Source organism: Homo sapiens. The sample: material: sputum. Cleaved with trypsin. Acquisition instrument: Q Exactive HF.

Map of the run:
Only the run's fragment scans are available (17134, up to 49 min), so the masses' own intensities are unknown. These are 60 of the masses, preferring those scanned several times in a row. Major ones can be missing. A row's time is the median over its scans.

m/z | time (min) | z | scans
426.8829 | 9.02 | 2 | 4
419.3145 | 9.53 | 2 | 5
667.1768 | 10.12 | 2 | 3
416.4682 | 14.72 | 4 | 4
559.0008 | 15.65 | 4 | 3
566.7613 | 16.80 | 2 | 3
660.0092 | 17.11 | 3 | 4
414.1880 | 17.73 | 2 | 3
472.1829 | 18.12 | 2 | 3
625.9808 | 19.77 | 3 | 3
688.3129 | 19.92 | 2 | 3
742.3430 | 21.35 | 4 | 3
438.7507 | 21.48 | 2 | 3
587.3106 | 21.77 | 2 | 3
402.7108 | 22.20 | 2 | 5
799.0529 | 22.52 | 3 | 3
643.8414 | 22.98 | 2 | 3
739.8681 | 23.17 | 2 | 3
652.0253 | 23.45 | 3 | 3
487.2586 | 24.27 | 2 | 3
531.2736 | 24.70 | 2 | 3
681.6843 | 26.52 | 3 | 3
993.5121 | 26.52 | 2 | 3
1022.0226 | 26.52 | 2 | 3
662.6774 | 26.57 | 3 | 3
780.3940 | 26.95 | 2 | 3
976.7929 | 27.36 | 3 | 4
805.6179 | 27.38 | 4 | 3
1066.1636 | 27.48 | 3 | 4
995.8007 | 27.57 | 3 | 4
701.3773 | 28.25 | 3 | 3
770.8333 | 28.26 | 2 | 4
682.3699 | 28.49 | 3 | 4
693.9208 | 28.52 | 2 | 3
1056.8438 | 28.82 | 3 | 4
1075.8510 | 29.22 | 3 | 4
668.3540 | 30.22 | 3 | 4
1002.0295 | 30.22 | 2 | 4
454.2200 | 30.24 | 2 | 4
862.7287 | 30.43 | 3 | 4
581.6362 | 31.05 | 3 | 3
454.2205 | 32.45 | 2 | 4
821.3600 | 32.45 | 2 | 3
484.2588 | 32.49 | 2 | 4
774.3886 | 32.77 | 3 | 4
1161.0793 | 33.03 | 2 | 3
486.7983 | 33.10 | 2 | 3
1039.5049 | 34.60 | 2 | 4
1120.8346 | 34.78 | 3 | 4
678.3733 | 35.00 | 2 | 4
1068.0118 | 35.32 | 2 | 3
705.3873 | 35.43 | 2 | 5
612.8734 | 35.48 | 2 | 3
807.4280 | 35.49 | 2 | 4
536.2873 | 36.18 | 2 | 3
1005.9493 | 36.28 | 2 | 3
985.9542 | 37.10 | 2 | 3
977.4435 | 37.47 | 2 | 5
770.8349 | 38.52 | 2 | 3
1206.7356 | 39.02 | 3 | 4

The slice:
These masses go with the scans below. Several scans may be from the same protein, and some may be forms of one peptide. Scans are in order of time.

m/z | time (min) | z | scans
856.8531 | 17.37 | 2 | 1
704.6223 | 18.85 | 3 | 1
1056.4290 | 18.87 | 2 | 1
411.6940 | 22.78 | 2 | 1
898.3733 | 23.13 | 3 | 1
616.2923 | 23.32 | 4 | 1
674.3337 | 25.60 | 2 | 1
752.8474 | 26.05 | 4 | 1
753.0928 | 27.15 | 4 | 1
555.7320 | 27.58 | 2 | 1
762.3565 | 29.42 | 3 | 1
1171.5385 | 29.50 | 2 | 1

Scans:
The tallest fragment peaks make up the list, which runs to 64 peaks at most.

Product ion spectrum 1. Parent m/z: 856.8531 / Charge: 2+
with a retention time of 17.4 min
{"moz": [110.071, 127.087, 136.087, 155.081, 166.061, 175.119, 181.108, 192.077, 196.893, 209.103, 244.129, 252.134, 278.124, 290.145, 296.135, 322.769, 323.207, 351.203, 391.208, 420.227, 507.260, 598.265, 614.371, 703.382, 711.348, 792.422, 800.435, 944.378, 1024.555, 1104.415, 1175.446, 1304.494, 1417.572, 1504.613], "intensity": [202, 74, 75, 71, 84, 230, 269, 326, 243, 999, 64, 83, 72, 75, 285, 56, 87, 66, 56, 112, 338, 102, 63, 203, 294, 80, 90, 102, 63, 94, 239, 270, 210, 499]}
Assignment: AHSLEAC[+57.0215]TC[+57.0215]TYEDR - 0.99
Ions assigned:
110.071	immonium H
175.119	y1
181.108	a2
209.103	b2
278.124	b3-H2O
290.145	y2
296.135	b3
391.208	b4-H2O
944.378	y7
1104.415	y8
1175.446	y9
1304.494	y10
1417.572	y11
1504.613	y12

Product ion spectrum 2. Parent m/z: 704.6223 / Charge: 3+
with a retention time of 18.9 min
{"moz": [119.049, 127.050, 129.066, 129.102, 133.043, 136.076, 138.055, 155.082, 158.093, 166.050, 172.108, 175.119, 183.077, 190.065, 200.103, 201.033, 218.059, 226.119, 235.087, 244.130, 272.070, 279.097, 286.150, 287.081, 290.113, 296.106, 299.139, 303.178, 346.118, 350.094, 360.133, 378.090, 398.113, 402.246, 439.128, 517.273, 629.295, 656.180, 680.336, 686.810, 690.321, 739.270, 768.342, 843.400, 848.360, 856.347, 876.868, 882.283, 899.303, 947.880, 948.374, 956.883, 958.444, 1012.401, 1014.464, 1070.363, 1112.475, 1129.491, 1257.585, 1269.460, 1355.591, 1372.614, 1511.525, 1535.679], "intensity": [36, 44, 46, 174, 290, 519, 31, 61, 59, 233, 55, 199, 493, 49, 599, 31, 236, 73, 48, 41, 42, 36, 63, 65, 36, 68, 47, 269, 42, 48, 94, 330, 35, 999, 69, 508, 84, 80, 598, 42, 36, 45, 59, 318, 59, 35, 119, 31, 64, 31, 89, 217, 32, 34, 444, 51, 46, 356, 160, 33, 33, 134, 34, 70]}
Assignment: AQC[+57.0215]GC[+57.0215]YDKDGNYYDVGAR - 0.99
Ions assigned:
129.066	internal-GA
133.043	immonium C(cam)
136.076	immonium Y
158.093	y1-NH3
172.108	a2
175.119	y1
183.077	b2-NH3
190.065	internal-C[+57.0215]G-CO
200.103	b2
218.059	internal-C[+57.0215]G
244.130	internal-DK
279.097	internal-YD
286.150	y3-NH3
303.178	y3
346.118	internal-QC[+57.0215]G
360.133	b3
378.090	internal-C[+57.0215]GC[+57.0215]
402.246	y4
439.128	internal-C[+57.0215]YD
517.273	y5
629.295	y11²⁺
680.336	y6
686.810	y12²⁺
768.342	y13²⁺
843.400	y7
848.360	y14²⁺
876.868	y15²⁺
947.880	y16-H2O²⁺
948.374	y16-NH3²⁺
956.883	y16²⁺
1012.401	y17-NH3²⁺
1014.464	y9
1129.491	y10
1257.585	y11
1269.460	b11
1355.591	y12-NH3
1372.614	y12
1535.679	y13

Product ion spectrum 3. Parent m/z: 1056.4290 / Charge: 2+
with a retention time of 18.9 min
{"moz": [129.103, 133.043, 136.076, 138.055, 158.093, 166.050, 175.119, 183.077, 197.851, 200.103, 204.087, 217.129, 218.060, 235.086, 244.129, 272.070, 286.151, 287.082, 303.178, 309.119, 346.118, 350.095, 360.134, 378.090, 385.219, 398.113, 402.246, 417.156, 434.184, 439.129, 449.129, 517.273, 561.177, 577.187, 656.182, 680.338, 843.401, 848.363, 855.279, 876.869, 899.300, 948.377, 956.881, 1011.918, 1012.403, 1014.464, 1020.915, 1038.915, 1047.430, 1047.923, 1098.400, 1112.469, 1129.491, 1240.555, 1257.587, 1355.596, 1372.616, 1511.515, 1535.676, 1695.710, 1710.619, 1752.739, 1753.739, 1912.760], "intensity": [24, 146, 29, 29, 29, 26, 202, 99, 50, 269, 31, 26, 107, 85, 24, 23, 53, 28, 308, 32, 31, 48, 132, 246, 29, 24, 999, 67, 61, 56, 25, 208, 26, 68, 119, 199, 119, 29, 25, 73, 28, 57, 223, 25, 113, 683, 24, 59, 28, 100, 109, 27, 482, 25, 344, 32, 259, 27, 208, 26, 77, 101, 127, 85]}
Same neutral mass as scan 2, in a different charge state and at about the same time. Shared peaks include scan 2's y9, y10, y11, y12, y13, y14²⁺, y15²⁺ and y16²⁺.
Assignment: AQC[+57.0215]GC[+57.0215]YDKDGNYYDVGAR - 0.99
Ions assigned:
133.043	immonium C(cam)
136.076	immonium Y
158.093	y1-NH3
175.119	y1
183.077	b2-NH3
200.103	b2
218.060	internal-C[+57.0215]G
244.129	internal-DK
286.151	y3-NH3
303.178	y3
346.118	internal-QC[+57.0215]G
360.134	b3
378.090	internal-C[+57.0215]GC[+57.0215]
385.219	y4-NH3
402.246	y4
417.156	b4
439.129	internal-C[+57.0215]YD
517.273	y5
577.187	b5
680.338	y6
843.401	y7
848.363	y14²⁺
855.279	b7
876.869	y15²⁺
948.377	y16-NH3²⁺
956.881	y16²⁺
1011.918	y17-H2O²⁺
1012.403	y17-NH3²⁺
1014.464	y9
1020.915	y17²⁺
1047.430	precursor-H2O²⁺
1047.923	precursor-NH3²⁺
1098.400	b9
1112.469	y10-NH3
1129.491	y10
1240.555	y11-NH3
1257.587	y11
1355.596	y12-NH3
1372.616	y12
1535.676	y13
1695.710	y14
1710.619	b14
1752.739	y15
1753.739	y15 13C
1912.760	y16

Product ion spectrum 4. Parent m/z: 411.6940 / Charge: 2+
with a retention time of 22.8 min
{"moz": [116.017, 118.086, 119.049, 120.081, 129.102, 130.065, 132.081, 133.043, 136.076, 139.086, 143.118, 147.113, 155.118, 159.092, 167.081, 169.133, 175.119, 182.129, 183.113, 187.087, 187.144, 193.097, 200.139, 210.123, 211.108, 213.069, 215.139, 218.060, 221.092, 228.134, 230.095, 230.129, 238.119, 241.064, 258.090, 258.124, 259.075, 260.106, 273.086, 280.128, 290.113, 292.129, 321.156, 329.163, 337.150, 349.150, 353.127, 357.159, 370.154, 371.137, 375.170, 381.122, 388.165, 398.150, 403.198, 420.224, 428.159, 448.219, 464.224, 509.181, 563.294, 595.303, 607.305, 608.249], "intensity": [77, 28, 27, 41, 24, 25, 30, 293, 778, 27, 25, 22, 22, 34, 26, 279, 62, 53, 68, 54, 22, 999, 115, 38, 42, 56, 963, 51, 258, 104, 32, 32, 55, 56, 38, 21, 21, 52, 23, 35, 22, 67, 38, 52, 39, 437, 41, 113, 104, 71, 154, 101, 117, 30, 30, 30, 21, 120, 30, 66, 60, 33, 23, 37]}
Assignment: GYQVC[+57.0215]PV - 0.90
Ions assigned:
118.086	y1
133.043	immonium C(cam)
136.076	immonium Y
193.097	a2
200.139	internal-QV-CO
215.139	y2
221.092	b2
228.134	internal-QV
230.095	internal-C[+57.0215]P-CO
258.090	internal-C[+57.0215]P
260.106	internal-VC[+57.0215]
292.129	internal-YQ
321.156	a3
349.150	b3
357.159	y3-H2O
375.170	y3
388.165	internal-QVC[+57.0215]
420.224	a4
448.219	b4
608.249	b5

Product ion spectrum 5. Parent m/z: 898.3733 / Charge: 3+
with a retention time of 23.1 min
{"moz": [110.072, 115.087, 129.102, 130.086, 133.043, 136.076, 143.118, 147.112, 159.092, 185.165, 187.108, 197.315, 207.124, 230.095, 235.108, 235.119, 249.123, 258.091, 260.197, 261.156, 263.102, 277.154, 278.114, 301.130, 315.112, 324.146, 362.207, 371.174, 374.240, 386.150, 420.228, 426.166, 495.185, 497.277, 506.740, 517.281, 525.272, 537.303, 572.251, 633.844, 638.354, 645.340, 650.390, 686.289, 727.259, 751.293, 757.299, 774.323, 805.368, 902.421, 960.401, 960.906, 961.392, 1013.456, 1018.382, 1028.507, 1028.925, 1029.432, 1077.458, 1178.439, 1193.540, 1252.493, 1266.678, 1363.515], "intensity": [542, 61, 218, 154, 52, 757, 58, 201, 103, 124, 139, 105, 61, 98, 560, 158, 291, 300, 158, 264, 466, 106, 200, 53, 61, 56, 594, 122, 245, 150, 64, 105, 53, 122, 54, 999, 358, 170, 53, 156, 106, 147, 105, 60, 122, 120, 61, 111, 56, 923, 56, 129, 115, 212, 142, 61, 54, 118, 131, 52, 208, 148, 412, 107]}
Assignment: DFYNPHGGC[+57.0215]EWHYQPC[+57.0215]GAPC[+57.0215]LK - 0.99
Ions assigned:
110.072	immonium H
129.102	y1-H2O
130.086	y1-NH3
133.043	immonium C(cam)
136.076	immonium Y
147.112	y1
159.092	immonium W
207.124	internal-PH-CO
230.095	internal-PC[+57.0215]-CO
235.108	a2
235.119	internal-PH
258.091	internal-PC[+57.0215]
260.197	y2
263.102	b2
278.114	internal-YN
301.130	internal-HY
315.112	internal-PC[+57.0215]G
324.146	internal-WH
371.174	internal-PC[+57.0215]L
386.150	internal-QPC[+57.0215]
420.228	y3
426.166	b3
517.281	y4
645.340	y6
757.299	b6-NH3
774.323	b6
805.368	y7
902.421	y8
960.401	y16²⁺
1013.456	y9-NH3
1028.925	y17²⁺
1029.432	y17²⁺ 13C
1077.458	y18²⁺
1193.540	y10
1363.515	b11

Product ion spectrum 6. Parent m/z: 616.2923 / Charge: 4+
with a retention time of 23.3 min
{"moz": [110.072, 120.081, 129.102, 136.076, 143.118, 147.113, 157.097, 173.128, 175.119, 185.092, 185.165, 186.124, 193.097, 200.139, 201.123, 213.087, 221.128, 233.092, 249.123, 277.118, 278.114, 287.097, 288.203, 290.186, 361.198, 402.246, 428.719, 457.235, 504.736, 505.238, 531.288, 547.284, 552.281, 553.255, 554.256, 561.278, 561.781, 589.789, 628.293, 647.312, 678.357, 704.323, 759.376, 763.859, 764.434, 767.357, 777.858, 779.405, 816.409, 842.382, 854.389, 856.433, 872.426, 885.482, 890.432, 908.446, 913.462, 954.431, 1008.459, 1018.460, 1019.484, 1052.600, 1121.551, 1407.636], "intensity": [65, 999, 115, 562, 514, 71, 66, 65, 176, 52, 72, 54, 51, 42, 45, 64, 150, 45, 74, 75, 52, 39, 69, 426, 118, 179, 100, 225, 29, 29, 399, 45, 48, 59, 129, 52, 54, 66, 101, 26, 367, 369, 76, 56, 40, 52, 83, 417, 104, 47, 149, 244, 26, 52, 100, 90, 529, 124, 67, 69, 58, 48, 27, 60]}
Assignment: YNGHRPEPGLGGGDFETFENLR - 0.99
Ions assigned:
110.072	immonium H
120.081	immonium F
136.076	immonium Y
175.119	y1
221.128	internal-TF-CO
249.123	internal-TF
277.118	internal-FE
278.114	b2
287.097	internal-GGGD
288.203	y2
402.246	y3
504.736	b9²⁺
505.238	b9²⁺ 13C
531.288	y4
561.278	b10²⁺
561.781	b10²⁺ 13C
589.789	b11²⁺
628.293	b5
678.357	y5
704.323	b14²⁺
777.858	b15²⁺
779.405	y6
842.382	b16²⁺
854.389	b7
890.432	y7-H2O
908.446	y7
1008.459	b9
1121.551	b10
1407.636	b14

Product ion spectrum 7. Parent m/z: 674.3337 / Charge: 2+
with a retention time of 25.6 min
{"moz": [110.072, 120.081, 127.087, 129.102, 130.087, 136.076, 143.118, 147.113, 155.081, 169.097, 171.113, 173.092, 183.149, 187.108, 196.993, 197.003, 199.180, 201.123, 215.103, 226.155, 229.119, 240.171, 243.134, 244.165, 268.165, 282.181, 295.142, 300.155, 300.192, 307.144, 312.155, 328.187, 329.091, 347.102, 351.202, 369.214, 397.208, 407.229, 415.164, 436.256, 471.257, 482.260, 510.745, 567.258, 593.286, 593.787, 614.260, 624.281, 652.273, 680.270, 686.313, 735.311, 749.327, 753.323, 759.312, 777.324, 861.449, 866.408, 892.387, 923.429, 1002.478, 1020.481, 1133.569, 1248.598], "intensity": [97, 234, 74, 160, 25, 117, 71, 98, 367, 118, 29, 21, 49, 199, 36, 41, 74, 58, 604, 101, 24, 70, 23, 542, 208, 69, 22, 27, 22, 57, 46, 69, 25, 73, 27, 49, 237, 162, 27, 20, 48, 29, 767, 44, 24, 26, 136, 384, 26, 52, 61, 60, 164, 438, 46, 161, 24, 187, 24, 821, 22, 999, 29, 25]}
Assignment: VDLPGLEGC[+57.0215]YPK - 0.99
Ions assigned:
127.087	internal-PG-CO
129.102	y1-H2O
130.087	y1-NH3
136.076	immonium Y
143.118	internal-GL-CO
147.113	y1
155.081	internal-PG
171.113	internal-GL
187.108	a2
201.123	internal-DL-CO
215.103	b2
226.155	y2-H2O
229.119	internal-DL
243.134	internal-LE
244.165	y2
268.165	internal-LPG
300.155	internal-GLE
300.192	a3
328.187	b3
329.091	internal-EGC[+57.0215]-H2O
347.102	internal-EGC[+57.0215]
397.208	internal-PGLE
407.229	y3
482.260	b5
510.745	y9²⁺
567.258	y4
614.260	internal-PGLEGC[+57.0215]
624.281	y5
735.311	y6-H2O
753.323	y6
866.408	y7
923.429	y8
1002.478	y9-H2O
1020.481	y9
1133.569	y10
1248.598	y11

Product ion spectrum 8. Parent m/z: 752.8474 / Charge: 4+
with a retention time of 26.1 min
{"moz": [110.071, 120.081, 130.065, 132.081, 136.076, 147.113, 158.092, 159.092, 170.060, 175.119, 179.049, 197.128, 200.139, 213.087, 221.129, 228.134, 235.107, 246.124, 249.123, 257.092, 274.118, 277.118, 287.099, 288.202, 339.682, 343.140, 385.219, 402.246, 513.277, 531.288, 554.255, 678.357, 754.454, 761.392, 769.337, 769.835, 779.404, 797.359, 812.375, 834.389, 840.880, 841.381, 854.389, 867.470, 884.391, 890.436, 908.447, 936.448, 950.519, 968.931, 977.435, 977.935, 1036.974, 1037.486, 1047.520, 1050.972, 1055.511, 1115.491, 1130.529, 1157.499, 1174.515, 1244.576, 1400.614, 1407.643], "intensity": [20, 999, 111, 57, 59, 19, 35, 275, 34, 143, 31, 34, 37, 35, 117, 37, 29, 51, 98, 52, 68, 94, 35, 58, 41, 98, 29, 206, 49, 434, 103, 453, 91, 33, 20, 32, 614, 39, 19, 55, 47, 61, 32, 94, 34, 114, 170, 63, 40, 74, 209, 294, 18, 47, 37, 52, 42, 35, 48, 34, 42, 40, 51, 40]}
Against scan 6, this peptide measures about 546.22 Da heavier. The peaks in common include scan 6's y1, y2, y3, y4, y5, y6 and y7. Moved by the same mass, divided by the ion's charge: scan 6's b5 to 1174.515 (b9 here), b7 to 1400.614 (b11 here), b10²⁺ to 834.389 (b14²⁺ here), b14²⁺ to 977.435 (b18²⁺ here), b15²⁺ to 1050.972 (b19²⁺ here).
Assignment: WSSWYNGHRPEPGLGGGDFETFENLR - 0.90
Ions assigned:
110.071	immonium H
120.081	immonium F
136.076	immonium Y
158.092	y1-NH3
159.092	immonium W
175.119	y1
200.139	internal-NL-CO
221.129	internal-TF-CO
228.134	internal-NL
246.124	a2
249.123	internal-TF
274.118	b2
277.118	internal-FE
287.099	internal-GGGD
288.202	y2
339.682	y5²⁺
343.140	b3-H2O
385.219	y3-NH3
402.246	y3
513.277	y4-H2O
531.288	y4
678.357	y5
761.392	y6-H2O
769.337	b13-NH3²⁺
769.835	b13-NH3²⁺ 13C
779.404	y6
834.389	b14²⁺
854.389	b15-NH3²⁺
890.436	y7-H2O
908.447	y7
977.435	b18²⁺
977.935	b18²⁺ 13C
1050.972	b19²⁺
1055.511	y8
1115.491	b20²⁺
1157.499	b9-NH3
1174.515	b9
1400.614	b11

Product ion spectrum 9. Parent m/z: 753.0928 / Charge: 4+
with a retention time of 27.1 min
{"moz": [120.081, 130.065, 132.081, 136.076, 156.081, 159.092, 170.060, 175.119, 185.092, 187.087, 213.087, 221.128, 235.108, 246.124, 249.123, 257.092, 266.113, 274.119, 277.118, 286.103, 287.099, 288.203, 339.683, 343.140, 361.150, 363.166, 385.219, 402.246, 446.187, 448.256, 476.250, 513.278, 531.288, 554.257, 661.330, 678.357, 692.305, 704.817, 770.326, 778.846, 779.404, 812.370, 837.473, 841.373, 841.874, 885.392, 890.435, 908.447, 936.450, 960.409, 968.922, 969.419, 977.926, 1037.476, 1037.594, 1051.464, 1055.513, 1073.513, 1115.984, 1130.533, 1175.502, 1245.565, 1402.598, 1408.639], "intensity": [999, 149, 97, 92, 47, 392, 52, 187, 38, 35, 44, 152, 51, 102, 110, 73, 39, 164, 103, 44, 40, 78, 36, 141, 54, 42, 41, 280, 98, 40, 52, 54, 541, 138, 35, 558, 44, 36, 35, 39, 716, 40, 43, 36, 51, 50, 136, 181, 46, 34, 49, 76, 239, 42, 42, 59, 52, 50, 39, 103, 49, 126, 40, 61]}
Against scan 8, the neutral mass is about 0.98 Da heavier. The peaks in common include that scan's y2, y3, y4, y5, y5²⁺, y6, y7 and y8. Shifted by that mass, divided by the ion's charge: that scan's b9 to 1175.502, b18²⁺ to 977.926, b19²⁺ to 1051.464, b20²⁺ to 1115.984.
Assignment: WSSWYN[+0.9840]GHRPEPGLGGGDFETFENLR - 0.80
Ions assigned:
120.081	immonium F
136.076	immonium Y
159.092	immonium W
175.119	y1
221.128	internal-TF-CO
246.124	a2
249.123	internal-TF
274.119	b2
277.118	internal-FE
287.099	internal-GGGD
288.203	y2
339.683	y5²⁺
343.140	b3-H2O
361.150	b3
385.219	y3-NH3
402.246	y3
513.278	y4-H2O
531.288	y4
661.330	y5-NH3
678.357	y5
779.404	y6
890.435	y7-H2O
908.447	y7
968.922	b18-H2O²⁺
969.419	b18-NH3²⁺
977.926	b18²⁺
1051.464	b19²⁺
1055.513	y8
1115.984	b20²⁺
1175.502	b9

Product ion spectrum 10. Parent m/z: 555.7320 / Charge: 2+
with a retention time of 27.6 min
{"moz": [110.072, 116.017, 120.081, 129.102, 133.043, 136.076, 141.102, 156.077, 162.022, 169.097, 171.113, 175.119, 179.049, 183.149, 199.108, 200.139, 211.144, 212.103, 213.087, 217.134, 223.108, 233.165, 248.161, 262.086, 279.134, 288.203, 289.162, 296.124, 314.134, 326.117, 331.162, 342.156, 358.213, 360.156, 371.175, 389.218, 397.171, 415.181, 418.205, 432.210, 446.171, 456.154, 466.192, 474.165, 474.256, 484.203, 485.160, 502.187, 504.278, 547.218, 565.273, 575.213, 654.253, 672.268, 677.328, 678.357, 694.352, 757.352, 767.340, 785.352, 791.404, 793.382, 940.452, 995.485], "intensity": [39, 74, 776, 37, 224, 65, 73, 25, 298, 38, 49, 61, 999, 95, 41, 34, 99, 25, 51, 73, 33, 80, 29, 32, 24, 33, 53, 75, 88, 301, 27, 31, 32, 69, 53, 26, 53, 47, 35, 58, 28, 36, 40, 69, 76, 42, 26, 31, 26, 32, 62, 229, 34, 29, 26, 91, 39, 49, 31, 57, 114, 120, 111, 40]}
Assignment: TPDTC[+57.0215]PLFC[+57.0215] - 0.99
Ions assigned:
120.081	immonium F
133.043	immonium C(cam)
171.113	a2
179.049	y1
183.149	internal-PL-CO
199.108	b2
211.144	internal-PL
213.087	internal-PD
262.086	internal-TC[+57.0215]
296.124	b3-H2O
314.134	b3
326.117	y2
358.213	internal-PLF
371.175	internal-C[+57.0215]PL
397.171	b4-H2O
415.181	b4
474.165	internal-PDTC[+57.0215]
547.218	precursor-NH3²⁺
575.213	b5
654.253	b6-H2O
672.268	b6
757.352	a7
767.340	b7-H2O
785.352	b7

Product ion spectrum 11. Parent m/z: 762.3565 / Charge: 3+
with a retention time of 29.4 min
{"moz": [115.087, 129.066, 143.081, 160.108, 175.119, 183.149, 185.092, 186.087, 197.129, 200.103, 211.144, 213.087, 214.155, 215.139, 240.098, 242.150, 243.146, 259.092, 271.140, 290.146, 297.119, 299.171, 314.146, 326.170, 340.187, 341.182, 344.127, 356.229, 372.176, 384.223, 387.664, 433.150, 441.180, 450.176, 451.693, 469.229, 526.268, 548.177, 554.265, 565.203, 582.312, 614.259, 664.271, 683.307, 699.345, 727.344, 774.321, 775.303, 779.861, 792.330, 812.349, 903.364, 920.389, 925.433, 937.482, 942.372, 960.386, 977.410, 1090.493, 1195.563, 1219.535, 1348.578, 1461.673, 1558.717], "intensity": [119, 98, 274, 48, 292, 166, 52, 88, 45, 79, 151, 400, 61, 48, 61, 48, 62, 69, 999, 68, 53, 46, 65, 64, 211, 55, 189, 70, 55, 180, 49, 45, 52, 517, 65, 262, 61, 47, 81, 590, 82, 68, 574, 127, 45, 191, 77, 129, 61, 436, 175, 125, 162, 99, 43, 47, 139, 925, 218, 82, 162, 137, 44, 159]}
Assignment: AAQLPDMPLEELGQQVDC[+57.0215]DR - 0.99
Ions assigned:
115.087	a2
143.081	b2
175.119	y1
183.149	internal-LP-CO
185.092	internal-PD-CO
186.087	internal-GQ
200.103	internal-AQ
211.144	internal-LP
213.087	internal-PD
214.155	internal-QL-CO
242.150	internal-QL
243.146	a3
259.092	internal-EE
271.140	b3
290.146	y2
299.171	internal-LGQ
314.146	internal-GQQ
326.170	internal-LPD
340.187	internal-PLE
344.127	internal-PDM
356.229	a4
372.176	internal-LEE
384.223	b4
387.664	y6-H2O²⁺
433.150	y3-NH3
441.180	internal-PDMP
450.176	y3
451.693	y7-H2O²⁺
469.229	internal-PLEE
548.177	y4-NH3
554.265	internal-PDMPL
565.203	y4
582.312	internal-PLEEL
664.271	y5
683.307	internal-PDMPLE
699.345	a7
727.344	b7
774.321	y6-H2O
775.303	y6-NH3
779.861	y13²⁺
792.330	y6
903.364	y7-NH3
920.389	y7
937.482	b9
960.386	y8-NH3
977.410	y8
1090.493	y9
1195.563	b11
1219.535	y10
1348.578	y11
1461.673	y12
1558.717	y13

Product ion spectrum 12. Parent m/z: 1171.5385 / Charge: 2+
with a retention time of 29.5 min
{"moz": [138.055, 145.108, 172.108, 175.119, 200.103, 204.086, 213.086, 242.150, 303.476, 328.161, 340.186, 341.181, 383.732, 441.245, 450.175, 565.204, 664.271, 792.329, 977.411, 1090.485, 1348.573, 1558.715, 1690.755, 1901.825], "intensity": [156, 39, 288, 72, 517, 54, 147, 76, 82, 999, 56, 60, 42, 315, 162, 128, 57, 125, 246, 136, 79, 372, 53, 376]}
Relative to scan 11, this peptide measures about 57.01 Da heavier. Shared peaks include that scan's y3, y4, y5, y6, y8, y9, y11 and y13. Moved by the same mass: that scan's b2 to 200.103, b3 to 328.161, b4 to 441.245.
Assignment: [+57.0215]-AAQLPDMPLEELGQQVDC[+57.0215]DR - 0.70
Ions assigned:
172.108	a2
175.119	y1
200.103	b2
213.086	internal-PD
242.150	internal-QL
328.161	b3
340.186	internal-PLE
441.245	b4
450.175	y3
565.204	y4
664.271	y5
792.329	y6
977.411	y8
1090.485	y9
1348.573	y11
1558.715	y13
1901.825	y16

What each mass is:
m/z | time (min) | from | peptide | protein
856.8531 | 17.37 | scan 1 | AHSLEAC[+57.0215]TC[+57.0215]TYEDR | MUC5B
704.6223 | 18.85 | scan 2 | AQC[+57.0215]GC[+57.0215]YDKDGNYYDVGAR | MUC5B
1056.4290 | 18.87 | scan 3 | AQC[+57.0215]GC[+57.0215]YDKDGNYYDVGAR | MUC5B
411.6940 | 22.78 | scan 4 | GYQVC[+57.0215]PV | MUC5B
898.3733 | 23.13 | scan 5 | DFYNPHGGC[+57.0215]EWHYQPC[+57.0215]GAPC[+57.0215]LK | MUC5B
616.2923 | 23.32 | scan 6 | YNGHRPEPGLGGGDFETFENLR | MUC5B
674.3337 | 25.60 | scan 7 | VDLPGLEGC[+57.0215]YPK | MUC5B
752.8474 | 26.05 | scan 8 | WSSWYNGHRPEPGLGGGDFETFENLR | MUC5B
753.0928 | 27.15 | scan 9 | WSSWYN[+0.9840]GHRPEPGLGGGDFETFENLR (uncertain) | MUC5B, if the peptide is right
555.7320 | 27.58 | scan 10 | TPDTC[+57.0215]PLFC[+57.0215] | MUC5B
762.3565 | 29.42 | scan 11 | AAQLPDMPLEELGQQVDC[+57.0215]DR | MUC5B
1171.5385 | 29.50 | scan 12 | [+57.0215]-AAQLPDMPLEELGQQVDC[+57.0215]DR (uncertain) | MUC5B, if the peptide is right

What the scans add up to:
- Scans 1, 2, 3, 4, 5, 6, 7, 8, 10 and 11: 9 peptides of Mucin-5B (MUC5B, Q9HC84). These scans cover residues 1147-1177, 1188-1199, 1216-1233, 1253-1266, 1340-1365, 1368-1374 and 1382-1401 of its 5762 residues. Scans 9 and 12 may belong here too.